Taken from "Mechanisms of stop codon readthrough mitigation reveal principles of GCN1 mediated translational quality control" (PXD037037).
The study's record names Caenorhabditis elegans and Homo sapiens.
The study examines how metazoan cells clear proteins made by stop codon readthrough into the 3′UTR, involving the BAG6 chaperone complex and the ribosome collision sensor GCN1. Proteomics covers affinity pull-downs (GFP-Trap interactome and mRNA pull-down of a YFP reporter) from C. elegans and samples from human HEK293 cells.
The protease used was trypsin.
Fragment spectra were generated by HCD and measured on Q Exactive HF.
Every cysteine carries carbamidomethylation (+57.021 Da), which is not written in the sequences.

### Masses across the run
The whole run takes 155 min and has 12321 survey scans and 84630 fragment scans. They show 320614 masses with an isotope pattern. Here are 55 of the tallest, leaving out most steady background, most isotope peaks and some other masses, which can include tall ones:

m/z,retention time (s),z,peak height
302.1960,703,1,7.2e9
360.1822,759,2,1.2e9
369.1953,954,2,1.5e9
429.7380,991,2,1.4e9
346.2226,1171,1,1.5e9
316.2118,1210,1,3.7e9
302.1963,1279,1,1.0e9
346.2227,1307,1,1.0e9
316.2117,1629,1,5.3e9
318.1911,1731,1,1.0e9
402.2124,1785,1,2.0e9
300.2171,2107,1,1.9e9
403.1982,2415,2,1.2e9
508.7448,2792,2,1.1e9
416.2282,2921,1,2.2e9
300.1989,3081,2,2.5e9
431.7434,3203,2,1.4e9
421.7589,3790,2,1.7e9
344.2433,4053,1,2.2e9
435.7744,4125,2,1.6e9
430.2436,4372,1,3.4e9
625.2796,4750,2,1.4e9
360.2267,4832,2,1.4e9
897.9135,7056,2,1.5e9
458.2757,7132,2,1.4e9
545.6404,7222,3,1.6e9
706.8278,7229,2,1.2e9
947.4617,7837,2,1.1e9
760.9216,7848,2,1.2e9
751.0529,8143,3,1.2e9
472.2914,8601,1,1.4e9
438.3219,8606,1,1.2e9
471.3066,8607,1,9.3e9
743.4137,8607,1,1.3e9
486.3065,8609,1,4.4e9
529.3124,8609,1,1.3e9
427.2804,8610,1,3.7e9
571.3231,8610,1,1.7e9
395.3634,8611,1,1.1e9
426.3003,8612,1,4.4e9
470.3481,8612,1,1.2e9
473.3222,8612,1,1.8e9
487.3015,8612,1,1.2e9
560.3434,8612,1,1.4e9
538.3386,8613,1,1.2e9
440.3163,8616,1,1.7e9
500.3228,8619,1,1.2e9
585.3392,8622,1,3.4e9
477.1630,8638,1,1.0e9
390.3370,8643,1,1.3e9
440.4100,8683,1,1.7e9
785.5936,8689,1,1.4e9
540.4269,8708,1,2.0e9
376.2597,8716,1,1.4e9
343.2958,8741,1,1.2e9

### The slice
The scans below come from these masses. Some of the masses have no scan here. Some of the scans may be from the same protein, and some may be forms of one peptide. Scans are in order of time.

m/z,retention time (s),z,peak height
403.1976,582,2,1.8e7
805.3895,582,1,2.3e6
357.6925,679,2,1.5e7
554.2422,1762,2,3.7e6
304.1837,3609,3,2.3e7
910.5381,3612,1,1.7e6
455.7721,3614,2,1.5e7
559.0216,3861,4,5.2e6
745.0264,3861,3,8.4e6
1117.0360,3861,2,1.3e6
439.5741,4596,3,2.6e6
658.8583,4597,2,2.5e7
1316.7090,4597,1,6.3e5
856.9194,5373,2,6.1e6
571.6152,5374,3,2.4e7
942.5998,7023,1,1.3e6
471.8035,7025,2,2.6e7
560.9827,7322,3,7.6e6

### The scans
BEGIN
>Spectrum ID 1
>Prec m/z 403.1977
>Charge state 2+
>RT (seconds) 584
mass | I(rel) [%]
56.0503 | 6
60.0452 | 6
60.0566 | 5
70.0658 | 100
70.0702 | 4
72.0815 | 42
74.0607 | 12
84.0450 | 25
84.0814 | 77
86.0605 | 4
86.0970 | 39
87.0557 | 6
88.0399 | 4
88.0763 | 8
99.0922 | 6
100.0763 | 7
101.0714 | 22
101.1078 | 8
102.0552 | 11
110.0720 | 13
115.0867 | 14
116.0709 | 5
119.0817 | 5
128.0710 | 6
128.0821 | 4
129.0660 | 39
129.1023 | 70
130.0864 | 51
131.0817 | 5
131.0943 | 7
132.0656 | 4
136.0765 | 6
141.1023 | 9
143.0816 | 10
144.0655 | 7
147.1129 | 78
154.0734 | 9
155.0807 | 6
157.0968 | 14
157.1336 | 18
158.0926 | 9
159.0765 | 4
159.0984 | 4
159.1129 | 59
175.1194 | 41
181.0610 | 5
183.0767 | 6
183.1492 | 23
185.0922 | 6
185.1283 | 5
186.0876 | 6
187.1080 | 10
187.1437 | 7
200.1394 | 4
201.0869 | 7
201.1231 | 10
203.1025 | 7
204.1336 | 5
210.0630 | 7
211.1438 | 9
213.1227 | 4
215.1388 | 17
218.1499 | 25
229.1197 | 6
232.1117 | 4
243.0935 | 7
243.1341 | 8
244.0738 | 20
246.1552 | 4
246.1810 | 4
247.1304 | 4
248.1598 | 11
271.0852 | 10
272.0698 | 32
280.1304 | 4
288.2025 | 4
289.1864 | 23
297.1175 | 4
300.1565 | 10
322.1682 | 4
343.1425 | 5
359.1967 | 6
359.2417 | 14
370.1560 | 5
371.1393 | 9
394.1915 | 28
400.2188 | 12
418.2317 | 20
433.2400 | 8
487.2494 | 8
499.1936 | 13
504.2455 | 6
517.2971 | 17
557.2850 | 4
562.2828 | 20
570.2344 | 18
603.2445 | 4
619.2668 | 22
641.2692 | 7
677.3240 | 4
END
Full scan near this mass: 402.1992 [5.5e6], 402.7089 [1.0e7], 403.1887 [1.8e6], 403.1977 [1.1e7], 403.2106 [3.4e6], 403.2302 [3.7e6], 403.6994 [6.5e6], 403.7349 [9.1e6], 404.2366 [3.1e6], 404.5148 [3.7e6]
What each peak is: 147.1129: y1; 218.1499: y2; 289.1864: y3; 418.2317: y4; 517.2971: y5; 677.3240: y6; 129.1023: y1-H2O; 130.0864: y1-NH3; 200.1394: y2-H2O; 201.1231: y2-NH3; 400.2188: y4-H2O; 271.0852: b2-H2O; 272.0698: b2-NH3; 370.1560: b3-H2O; 371.1393: b3-NH3; 499.1936: b4-H2O; 570.2344: b5-H2O; 641.2692: b6-H2O; 101.0714: a1; 394.1915: p-H2O²⁺; 300.1565: int(VEA); 72.0815: immonium V; 84.0450: immonium E-H2O; 84.0814: immonium K-NH3; 101.1078: immonium K; 102.0552: immonium E
Top hit: QCVEAAK
Reliability: near certain

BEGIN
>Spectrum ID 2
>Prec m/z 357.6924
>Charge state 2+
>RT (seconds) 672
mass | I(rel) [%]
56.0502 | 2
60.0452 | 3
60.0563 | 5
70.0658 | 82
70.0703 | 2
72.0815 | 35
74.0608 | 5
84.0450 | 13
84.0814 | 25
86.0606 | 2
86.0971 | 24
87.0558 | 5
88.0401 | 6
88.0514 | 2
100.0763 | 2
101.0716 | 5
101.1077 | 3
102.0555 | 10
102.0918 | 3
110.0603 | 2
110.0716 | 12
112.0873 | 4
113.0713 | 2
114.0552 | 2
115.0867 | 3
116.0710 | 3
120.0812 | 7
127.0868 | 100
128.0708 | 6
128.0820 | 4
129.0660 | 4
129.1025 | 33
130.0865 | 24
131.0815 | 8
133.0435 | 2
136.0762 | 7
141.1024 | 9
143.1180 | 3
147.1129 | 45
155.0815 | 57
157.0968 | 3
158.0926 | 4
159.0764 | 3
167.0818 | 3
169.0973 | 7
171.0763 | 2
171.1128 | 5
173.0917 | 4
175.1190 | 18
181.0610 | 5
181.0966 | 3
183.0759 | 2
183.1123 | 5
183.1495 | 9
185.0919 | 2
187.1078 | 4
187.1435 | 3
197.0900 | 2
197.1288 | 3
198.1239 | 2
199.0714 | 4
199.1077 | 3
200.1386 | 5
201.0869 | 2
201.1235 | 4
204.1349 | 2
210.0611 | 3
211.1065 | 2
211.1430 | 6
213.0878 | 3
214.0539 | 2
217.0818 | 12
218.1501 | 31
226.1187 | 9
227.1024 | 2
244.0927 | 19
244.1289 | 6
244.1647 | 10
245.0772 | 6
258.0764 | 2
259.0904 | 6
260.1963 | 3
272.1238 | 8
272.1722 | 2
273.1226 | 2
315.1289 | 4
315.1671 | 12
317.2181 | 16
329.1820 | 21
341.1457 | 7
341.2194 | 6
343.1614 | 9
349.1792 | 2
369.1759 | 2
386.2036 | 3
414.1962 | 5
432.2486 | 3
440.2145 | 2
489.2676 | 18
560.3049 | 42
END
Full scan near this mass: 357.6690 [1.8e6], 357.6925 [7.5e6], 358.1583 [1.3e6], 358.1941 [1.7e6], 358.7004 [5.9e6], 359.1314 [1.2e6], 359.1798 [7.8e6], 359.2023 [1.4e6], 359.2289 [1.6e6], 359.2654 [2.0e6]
What each peak is: 147.1129: y1; 218.1501: y2; 317.2181: y3; 432.2486: y4; 489.2676: y5; 560.3049: y6; 329.1820: y7²⁺; 155.0815: b2; 226.1187: b3; 129.1025: y1-H2O; 130.0865: y1-NH3; 200.1386: y2-H2O; 201.1235: y2-NH3; 127.0868: a2; 198.1239: a3; 349.1792: p-NH3²⁺; 101.0716: int(AG-CO); 129.0660: int(AG); 141.1024: int(PA-CO); 143.1180: int(VA-CO); 169.0973: int(PA); 171.1128: int(VA); 244.0927: int(AGD); 272.1238: int(GDV); 341.1457: int(PAGD); 343.1614: int(AGDV); 440.2145: int(PAGDV); 70.0658: immonium P; 72.0815: immonium V; 84.0814: immonium K-NH3; 88.0401: immonium D; 101.1077: immonium K
Top hit: GPAGDVAK
Reliability: very likely

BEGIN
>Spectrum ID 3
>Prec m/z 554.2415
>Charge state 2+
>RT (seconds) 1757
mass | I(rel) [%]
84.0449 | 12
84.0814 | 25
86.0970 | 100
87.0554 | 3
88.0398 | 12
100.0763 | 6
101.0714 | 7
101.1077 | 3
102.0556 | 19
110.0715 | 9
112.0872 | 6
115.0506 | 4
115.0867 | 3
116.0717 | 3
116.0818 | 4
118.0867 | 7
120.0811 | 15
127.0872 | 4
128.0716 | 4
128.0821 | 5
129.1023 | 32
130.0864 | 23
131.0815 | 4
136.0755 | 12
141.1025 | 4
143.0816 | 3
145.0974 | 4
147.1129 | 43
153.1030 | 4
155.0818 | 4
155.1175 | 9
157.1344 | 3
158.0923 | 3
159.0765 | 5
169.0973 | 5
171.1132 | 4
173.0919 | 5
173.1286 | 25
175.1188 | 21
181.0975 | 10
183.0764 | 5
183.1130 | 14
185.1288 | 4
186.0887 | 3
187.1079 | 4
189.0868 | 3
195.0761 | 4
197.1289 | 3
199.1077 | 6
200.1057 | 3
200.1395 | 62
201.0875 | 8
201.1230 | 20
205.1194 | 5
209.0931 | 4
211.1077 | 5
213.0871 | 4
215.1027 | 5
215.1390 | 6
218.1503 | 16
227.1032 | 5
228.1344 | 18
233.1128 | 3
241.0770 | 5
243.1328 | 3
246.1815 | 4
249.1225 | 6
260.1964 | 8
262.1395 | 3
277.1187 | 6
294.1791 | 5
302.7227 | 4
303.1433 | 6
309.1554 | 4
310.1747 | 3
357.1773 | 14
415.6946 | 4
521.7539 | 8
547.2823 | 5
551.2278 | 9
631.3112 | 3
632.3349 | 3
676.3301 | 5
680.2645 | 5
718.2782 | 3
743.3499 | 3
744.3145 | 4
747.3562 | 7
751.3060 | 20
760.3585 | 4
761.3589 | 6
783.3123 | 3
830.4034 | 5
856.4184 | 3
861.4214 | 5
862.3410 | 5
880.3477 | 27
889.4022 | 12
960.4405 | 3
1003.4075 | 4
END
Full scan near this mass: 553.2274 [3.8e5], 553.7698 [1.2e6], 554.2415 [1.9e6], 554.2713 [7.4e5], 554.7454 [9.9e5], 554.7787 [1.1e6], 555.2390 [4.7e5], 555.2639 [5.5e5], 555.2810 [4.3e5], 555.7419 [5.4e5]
What each peak is: 175.1188: y1; 551.2278: y4; 680.2645: y5; 751.3060: y6; 880.3477: y7; 228.1344: b2; 357.1773: b3; 158.0923: y1-NH3; 862.3410: y7-H2O; 211.1077: b2-NH3; 87.0554: a1; 200.1395: a2; 84.0449: immonium E-H2O; 86.0970: immonium L/I; 102.0556: immonium E; 112.0872: immonium R-NH3
Top hit: NLEAETN(deam)CR
Reliability: very likely

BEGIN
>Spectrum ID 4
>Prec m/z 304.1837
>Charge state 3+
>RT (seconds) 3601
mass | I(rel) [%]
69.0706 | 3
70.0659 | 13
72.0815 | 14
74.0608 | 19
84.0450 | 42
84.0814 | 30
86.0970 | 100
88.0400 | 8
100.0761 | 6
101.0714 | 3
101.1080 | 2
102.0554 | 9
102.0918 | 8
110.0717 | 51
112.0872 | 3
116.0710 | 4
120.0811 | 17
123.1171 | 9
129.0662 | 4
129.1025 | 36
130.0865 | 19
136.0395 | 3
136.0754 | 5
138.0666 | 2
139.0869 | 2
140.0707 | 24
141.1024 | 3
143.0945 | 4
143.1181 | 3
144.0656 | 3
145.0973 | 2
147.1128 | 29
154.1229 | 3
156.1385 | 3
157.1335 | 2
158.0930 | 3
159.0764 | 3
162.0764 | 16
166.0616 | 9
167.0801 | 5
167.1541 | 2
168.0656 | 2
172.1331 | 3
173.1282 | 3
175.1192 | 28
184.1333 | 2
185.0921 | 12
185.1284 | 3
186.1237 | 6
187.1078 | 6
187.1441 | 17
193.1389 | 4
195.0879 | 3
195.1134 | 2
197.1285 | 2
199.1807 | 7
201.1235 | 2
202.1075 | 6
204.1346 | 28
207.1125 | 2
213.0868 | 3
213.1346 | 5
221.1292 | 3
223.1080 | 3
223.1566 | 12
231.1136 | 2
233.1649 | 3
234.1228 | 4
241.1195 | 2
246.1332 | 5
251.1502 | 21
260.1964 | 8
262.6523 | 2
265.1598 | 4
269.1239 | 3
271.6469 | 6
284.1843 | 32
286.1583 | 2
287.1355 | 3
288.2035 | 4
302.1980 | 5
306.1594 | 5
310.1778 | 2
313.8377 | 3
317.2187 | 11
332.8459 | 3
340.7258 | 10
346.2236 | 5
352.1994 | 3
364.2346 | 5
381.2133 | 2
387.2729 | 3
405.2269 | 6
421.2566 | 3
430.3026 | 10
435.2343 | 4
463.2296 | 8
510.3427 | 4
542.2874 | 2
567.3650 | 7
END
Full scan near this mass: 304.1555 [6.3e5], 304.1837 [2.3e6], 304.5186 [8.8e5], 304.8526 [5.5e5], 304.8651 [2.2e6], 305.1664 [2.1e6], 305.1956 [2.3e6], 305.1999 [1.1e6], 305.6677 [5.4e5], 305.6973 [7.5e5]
What each peak is: 147.1128: y1; 74.0608: y1²⁺; 204.1346: y2; 317.2187: y3; 430.3026: y4; 567.3650: y5; 284.1843: y5²⁺; 340.7258: y6²⁺; 129.1025: y1-H2O; 130.0865: y1-NH3; 186.1237: y2-H2O; 187.1078: y2-NH3; 213.0868: b2-H2O; 463.2296: b4-H2O; 102.0554: a1; 352.1994: int(TIH); 364.2346: int(IHL); 421.2566: int(HLLG); 84.0450: immonium E-H2O; 84.0814: immonium K-NH3; 86.0970: immonium L/I; 101.1080: immonium K; 110.0717: immonium H
Top hit: ETIHLLGK
Reliability: near certain

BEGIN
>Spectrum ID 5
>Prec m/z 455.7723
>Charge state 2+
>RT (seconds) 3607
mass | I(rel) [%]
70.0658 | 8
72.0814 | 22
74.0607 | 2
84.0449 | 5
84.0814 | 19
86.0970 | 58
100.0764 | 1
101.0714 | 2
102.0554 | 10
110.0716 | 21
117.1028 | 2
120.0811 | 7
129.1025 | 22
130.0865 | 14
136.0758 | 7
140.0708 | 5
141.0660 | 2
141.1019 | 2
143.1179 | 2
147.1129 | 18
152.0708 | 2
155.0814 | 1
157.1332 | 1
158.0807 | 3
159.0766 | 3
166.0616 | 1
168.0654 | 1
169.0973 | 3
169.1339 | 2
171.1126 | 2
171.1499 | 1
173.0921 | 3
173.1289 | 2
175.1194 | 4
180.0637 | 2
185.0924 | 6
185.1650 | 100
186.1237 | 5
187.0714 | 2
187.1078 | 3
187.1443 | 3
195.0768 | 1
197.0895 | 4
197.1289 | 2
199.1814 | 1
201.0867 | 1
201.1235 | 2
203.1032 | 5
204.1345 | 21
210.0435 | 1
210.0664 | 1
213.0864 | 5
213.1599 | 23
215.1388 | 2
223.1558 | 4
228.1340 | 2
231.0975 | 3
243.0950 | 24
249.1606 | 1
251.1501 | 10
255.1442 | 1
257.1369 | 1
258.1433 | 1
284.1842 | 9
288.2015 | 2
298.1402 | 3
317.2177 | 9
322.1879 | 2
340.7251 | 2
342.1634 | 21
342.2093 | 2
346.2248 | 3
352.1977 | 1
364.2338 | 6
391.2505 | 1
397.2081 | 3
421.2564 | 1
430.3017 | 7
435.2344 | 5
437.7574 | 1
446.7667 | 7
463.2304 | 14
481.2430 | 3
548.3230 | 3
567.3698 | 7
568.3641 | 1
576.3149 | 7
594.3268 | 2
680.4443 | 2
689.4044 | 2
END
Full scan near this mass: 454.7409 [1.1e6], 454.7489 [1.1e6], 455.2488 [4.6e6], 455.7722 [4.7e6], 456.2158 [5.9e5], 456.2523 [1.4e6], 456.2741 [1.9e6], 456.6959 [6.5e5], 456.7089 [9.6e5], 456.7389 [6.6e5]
Same neutral mass as scan 4, at another charge and at about the same time. The peaks in common include scan 4's y1, y2, y3, y4, y5²⁺ and y6²⁺.
What each peak is: 147.1129: y1; 204.1345: y2; 317.2177: y3; 430.3017: y4; 284.1842: y5²⁺; 680.4443: y6; 340.7251: y6²⁺; 391.2505: y7²⁺; 231.0975: b2; 481.2430: b4; 594.3268: b5; 129.1025: y1-H2O; 130.0865: y1-NH3; 186.1237: y2-H2O; 187.1078: y2-NH3; 213.0864: b2-H2O; 463.2304: b4-H2O; 576.3149: b5-H2O; 689.4044: b6-H2O; 102.0554: a1; 203.1032: a2; 446.7667: p-H2O²⁺; 352.1977: int(TIH); 364.2338: int(IHL); 421.2564: int(HLLG); 74.0607: immonium T; 84.0449: immonium E-H2O; 84.0814: immonium K-NH3; 86.0970: immonium L/I; 110.0716: immonium H
Top hit: ETIHLLGK
Reliability: near certain

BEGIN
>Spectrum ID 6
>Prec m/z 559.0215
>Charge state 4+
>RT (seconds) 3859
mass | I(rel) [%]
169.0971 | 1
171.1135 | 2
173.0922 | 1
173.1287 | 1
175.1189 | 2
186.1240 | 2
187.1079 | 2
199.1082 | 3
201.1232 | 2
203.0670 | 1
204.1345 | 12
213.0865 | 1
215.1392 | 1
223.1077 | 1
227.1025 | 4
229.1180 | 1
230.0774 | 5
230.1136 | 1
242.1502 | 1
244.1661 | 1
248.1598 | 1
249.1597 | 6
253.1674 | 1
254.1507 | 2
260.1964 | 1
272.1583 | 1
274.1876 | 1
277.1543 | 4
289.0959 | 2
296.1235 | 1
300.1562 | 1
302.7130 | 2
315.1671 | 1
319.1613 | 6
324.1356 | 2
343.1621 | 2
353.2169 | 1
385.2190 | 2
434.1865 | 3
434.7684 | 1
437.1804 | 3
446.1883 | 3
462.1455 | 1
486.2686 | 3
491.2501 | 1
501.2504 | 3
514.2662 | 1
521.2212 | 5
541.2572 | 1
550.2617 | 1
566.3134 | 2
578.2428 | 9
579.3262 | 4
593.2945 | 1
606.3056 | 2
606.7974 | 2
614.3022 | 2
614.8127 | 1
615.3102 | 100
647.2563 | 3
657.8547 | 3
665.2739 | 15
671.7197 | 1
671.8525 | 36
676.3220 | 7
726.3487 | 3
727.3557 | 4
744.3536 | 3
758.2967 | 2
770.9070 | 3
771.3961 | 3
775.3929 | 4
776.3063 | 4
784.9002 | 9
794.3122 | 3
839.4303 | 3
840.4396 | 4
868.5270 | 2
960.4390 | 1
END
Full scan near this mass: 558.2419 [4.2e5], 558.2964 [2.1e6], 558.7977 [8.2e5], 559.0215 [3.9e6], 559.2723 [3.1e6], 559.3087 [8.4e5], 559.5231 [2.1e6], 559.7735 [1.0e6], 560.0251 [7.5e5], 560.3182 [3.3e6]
What each peak is: 204.1345: y2; 319.1613: y3; 434.1865: y4; 521.2212: y5; 578.2428: y6; 665.2739: y7; 794.3122: y8; 446.1883: y9²⁺; 385.2190: b3; 514.2662: b4; 615.3102: b5; 744.3536: b6; 501.2504: b8²⁺; 671.8525: b11²⁺; 784.9002: b13²⁺; 186.1240: y2-H2O; 187.1079: y2-NH3; 324.1356: y7-H2O²⁺; 776.3063: y8-H2O; 437.1804: y9-H2O²⁺; 253.1674: b2-NH3; 726.3487: b6-H2O; 606.3056: b10-H2O²⁺; 606.7974: b10-NH3²⁺; 486.2686: a4; 199.1082: int(PE-CO); 201.1232: int(ID-CO); 203.0670: int(SD); 227.1025: int(PE); 229.1180: int(ID)
Top hit: LRDETETRIDLPESGSDDGK
Reliability: near certain

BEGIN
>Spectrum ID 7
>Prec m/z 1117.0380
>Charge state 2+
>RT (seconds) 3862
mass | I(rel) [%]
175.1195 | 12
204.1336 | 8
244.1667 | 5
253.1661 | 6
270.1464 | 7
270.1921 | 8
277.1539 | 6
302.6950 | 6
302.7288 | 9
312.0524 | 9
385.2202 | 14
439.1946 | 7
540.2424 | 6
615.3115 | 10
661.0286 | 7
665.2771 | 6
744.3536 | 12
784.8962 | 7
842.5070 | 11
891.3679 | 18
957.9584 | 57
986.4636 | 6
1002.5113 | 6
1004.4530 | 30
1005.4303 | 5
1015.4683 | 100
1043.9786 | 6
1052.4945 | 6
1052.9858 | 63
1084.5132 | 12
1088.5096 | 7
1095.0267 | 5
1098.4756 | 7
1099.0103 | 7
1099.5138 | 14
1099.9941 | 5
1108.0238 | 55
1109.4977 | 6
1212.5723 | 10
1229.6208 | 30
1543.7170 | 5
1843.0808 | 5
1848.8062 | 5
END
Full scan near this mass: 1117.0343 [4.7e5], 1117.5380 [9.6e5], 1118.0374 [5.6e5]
Same neutral mass as scan 6, in a different charge state and at about the same time. Shared peaks include that scan's b3, b5, b6, b13²⁺, y2 and y7.
What each peak is: 204.1336: y2; 665.2771: y7; 891.3679: y9; 1004.4530: y10; 270.1921: b2; 385.2202: b3; 615.3115: b5; 744.3536: b6; 1229.6208: b10; 784.8962: b13²⁺; 957.9584: b17²⁺; 1015.4683: b18²⁺; 1043.9786: b19²⁺; 253.1661: b2-NH3; 1212.5723: b10-NH3; 1108.0238: p-H2O²⁺
Top hit: LRDETETRIDLPESGSDDGK
Reliability: near certain

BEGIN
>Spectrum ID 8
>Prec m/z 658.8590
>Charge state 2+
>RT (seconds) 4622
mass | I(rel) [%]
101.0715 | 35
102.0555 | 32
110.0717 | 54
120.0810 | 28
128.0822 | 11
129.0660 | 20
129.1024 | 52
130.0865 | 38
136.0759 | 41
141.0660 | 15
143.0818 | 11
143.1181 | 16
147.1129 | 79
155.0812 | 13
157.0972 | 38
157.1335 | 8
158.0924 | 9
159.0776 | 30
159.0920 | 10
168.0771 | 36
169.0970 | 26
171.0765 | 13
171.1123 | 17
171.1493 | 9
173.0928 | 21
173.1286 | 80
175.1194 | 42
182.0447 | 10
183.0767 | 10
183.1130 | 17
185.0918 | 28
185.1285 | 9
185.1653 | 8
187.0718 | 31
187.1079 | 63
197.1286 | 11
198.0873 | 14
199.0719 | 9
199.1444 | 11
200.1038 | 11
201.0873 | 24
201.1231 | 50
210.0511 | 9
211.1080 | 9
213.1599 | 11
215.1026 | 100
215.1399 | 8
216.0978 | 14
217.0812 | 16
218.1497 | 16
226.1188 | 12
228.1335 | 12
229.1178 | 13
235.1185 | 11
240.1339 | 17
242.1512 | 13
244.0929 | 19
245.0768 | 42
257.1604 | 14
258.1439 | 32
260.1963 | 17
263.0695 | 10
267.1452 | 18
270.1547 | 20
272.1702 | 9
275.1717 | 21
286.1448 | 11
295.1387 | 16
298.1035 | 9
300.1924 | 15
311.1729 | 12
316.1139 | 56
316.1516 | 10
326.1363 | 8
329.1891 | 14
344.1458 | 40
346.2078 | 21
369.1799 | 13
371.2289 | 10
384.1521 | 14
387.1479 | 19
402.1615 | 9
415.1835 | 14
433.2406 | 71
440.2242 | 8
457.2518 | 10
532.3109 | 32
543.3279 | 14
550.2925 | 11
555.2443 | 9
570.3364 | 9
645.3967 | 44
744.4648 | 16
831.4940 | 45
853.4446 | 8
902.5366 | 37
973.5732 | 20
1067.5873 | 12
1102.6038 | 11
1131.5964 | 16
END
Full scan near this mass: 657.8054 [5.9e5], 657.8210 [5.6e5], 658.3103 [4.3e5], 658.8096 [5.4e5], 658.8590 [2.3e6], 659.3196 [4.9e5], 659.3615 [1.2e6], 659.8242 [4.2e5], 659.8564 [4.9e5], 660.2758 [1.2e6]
What each peak is: 147.1129: y1; 275.1717: y2; 346.2078: y3; 433.2406: y4; 532.3109: y5; 645.3967: y6; 744.4648: y7; 831.4940: y8; 902.5366: y9; 973.5732: y10; 1102.6038: y11; 215.1026: b2; 344.1458: b3; 415.1835: b4; 129.1024: y1-H2O; 130.0865: y1-NH3; 257.1604: y2-H2O; 258.1439: y2-NH3; 326.1363: b3-H2O; 555.2443: b6-H2O; 187.1079: a2; 316.1516: a3; 298.1035: int(DEA-H2O); 300.1924: int(SVL); 316.1139: int(DEA); 371.2289: int(ASVL); 101.0715: immonium Q; 102.0555: immonium E
Top hit: VDEAASVLVSAQK
Reliability: near certain

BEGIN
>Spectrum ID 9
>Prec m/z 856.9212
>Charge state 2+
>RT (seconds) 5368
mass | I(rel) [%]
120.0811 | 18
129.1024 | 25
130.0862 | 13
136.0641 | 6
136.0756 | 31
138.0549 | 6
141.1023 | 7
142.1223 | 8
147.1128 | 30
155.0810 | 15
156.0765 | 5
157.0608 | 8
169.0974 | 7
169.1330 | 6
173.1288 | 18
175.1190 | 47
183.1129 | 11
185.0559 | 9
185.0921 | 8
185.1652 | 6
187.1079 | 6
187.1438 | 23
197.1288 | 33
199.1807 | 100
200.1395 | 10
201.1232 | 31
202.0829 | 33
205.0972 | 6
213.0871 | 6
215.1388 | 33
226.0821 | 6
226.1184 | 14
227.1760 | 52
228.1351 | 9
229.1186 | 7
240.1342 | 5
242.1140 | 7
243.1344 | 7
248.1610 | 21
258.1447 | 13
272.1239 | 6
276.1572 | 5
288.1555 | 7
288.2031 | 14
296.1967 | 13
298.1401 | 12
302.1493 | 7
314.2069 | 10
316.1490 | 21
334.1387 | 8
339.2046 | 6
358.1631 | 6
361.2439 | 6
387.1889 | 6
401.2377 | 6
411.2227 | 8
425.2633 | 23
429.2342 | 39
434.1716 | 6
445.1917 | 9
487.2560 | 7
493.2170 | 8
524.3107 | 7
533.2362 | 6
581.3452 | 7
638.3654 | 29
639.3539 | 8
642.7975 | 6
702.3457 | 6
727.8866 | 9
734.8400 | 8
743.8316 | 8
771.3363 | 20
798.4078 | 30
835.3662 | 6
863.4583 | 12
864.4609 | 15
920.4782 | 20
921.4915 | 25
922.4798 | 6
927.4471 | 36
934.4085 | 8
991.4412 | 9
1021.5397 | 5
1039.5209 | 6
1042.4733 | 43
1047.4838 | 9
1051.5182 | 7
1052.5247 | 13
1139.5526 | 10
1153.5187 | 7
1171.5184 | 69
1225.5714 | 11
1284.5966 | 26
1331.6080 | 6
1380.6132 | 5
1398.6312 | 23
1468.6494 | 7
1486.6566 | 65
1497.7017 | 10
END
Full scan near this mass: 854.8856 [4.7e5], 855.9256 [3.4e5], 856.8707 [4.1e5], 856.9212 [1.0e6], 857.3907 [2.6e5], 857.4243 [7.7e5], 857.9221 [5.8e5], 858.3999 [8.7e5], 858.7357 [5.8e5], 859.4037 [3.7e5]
What each peak is: 175.1190: y1; 288.2031: y2; 425.2633: y3; 581.3452: y5; 638.3654: y6; 798.4078: y7; 927.4471: y8; 1042.4733: y9; 1171.5184: y10; 1284.5966: y11; 642.7975: y11²⁺; 1486.6566: y13; 743.8316: y13²⁺; 227.1760: b2; 314.2069: b3; 429.2342: b4; 1153.5187: y10-H2O; 1468.6494: y13-H2O; 296.1967: b3-H2O; 411.2227: b4-H2O; 524.3107: b5-H2O; 199.1807: a2; 401.2377: a4; 173.1288: int(IS-CO); 183.1129: int(IS-H2O); 201.1232: int(IS); 215.1388: int(IE-CO); 229.1186: int(DI); 243.1344: int(IE); 298.1401: int(ISD-H2O); 316.1490: int(ISD); 358.1631: int(DIE); 445.1917: int(SDIE)
Top hit: LISDIEDECGGVHIR
Reliability: near certain

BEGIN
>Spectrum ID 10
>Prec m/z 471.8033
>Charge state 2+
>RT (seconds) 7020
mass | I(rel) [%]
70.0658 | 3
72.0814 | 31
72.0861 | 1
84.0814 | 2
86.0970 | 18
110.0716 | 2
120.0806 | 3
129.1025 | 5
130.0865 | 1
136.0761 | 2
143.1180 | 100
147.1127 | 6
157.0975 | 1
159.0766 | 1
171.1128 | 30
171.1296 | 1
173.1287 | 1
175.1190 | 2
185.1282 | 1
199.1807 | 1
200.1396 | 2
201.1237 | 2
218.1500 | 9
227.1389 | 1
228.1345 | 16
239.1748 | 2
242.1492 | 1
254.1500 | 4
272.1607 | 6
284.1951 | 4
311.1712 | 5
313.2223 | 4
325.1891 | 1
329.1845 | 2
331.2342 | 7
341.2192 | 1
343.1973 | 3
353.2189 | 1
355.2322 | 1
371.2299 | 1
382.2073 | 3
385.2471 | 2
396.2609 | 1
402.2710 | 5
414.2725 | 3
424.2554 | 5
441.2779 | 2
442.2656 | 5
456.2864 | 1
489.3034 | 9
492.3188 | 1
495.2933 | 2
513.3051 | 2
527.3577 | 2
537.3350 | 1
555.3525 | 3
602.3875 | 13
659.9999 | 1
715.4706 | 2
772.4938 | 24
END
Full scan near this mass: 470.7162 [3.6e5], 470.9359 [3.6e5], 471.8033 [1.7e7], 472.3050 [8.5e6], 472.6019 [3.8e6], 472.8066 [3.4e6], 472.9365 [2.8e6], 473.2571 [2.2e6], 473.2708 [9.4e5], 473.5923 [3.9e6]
What each peak is: 147.1127: y1; 218.1500: y2; 331.2342: y3; 402.2710: y4; 489.3034: y5; 602.3875: y6; 715.4706: y7; 772.4938: y8; 171.1128: b2; 228.1345: b3; 341.2192: b4; 129.1025: y1-H2O; 130.0865: y1-NH3; 201.1237: y2-NH3; 313.2223: y3-H2O; 385.2471: y4-NH3; 143.1180: a2; 200.1396: a3; 157.0975: int(VG); 159.0766: int(SA); 185.1282: int(AL); 254.1500: int(LSA-H2O); 272.1607: int(LSA); 284.1951: int(GLL); 343.1973: int(SALA); 371.2299: int(GLLS); 72.0814: immonium V; 84.0814: immonium K-NH3; 86.0970: immonium L/I
Top hit: AVGLLSALAK
Reliability: near certain

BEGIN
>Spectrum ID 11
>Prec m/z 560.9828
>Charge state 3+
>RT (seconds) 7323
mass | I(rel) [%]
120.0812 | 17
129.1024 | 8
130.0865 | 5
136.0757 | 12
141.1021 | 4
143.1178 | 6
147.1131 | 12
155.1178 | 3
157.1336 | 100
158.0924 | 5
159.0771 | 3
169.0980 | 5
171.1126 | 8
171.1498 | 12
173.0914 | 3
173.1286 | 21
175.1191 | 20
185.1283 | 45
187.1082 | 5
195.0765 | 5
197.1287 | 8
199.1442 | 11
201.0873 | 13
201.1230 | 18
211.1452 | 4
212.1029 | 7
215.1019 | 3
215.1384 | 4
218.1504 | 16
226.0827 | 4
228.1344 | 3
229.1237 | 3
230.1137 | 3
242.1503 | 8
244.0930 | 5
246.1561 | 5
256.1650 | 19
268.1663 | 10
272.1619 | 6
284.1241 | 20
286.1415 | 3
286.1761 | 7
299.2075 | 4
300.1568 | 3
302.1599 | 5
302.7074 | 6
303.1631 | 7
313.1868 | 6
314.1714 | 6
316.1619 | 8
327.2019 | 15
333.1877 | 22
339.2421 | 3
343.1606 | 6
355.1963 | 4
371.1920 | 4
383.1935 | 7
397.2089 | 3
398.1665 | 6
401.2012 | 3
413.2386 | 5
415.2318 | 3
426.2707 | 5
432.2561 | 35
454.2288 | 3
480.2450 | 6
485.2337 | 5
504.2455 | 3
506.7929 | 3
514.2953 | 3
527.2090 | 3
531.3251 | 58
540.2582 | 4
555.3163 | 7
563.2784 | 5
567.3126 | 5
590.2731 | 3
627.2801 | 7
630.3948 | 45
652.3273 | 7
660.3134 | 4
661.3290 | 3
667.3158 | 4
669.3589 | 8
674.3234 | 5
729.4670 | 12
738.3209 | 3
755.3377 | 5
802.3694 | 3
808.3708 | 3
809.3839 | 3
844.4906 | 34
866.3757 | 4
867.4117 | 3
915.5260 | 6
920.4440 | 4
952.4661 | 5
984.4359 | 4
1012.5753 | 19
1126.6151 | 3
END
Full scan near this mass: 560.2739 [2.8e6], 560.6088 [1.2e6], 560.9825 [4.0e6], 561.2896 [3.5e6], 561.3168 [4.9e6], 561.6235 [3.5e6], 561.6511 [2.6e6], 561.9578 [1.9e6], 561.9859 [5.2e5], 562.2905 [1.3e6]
What each peak is: no ion series assigned
Top hit: unknown

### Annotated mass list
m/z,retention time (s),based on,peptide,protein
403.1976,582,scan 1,QCVEAAK,vgln-1
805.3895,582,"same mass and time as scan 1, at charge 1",QCVEAAK,vgln-1
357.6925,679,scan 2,GPAGDVAK,vgln-1
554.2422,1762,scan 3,NLEAETN(deam)CR,vgln-1
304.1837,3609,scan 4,ETIHLLGK,vgln-1
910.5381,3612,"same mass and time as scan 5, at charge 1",ETIHLLGK,vgln-1
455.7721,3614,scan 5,ETIHLLGK,vgln-1
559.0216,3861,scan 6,LRDETETRIDLPESGSDDGK,vgln-1
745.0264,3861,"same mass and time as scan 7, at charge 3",LRDETETRIDLPESGSDDGK,vgln-1
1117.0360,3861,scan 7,LRDETETRIDLPESGSDDGK,vgln-1
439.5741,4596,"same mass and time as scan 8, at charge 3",VDEAASVLVSAQK,Polyadenylate-binding protein (Q17350)
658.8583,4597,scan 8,VDEAASVLVSAQK,Polyadenylate-binding protein (Q17350)
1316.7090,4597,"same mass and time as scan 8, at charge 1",VDEAASVLVSAQK,Polyadenylate-binding protein (Q17350)
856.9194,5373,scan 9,LISDIEDECGGVHIR,vgln-1
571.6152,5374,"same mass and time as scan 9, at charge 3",LISDIEDECGGVHIR,vgln-1
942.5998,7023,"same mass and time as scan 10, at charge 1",AVGLLSALAK,vgln-1
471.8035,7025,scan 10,AVGLLSALAK,vgln-1
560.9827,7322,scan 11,unknown,-

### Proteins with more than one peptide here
- Scans 1, 2, 3, 4, 5, 6, 7, 9 and 10: 7 peptides of K Homology domain-containing protein (vgln-1, Q17832). These scans cover residues 160-168, 590-609, 658-672, 687-704, 755-762 and 837-843 of its 1220 residues.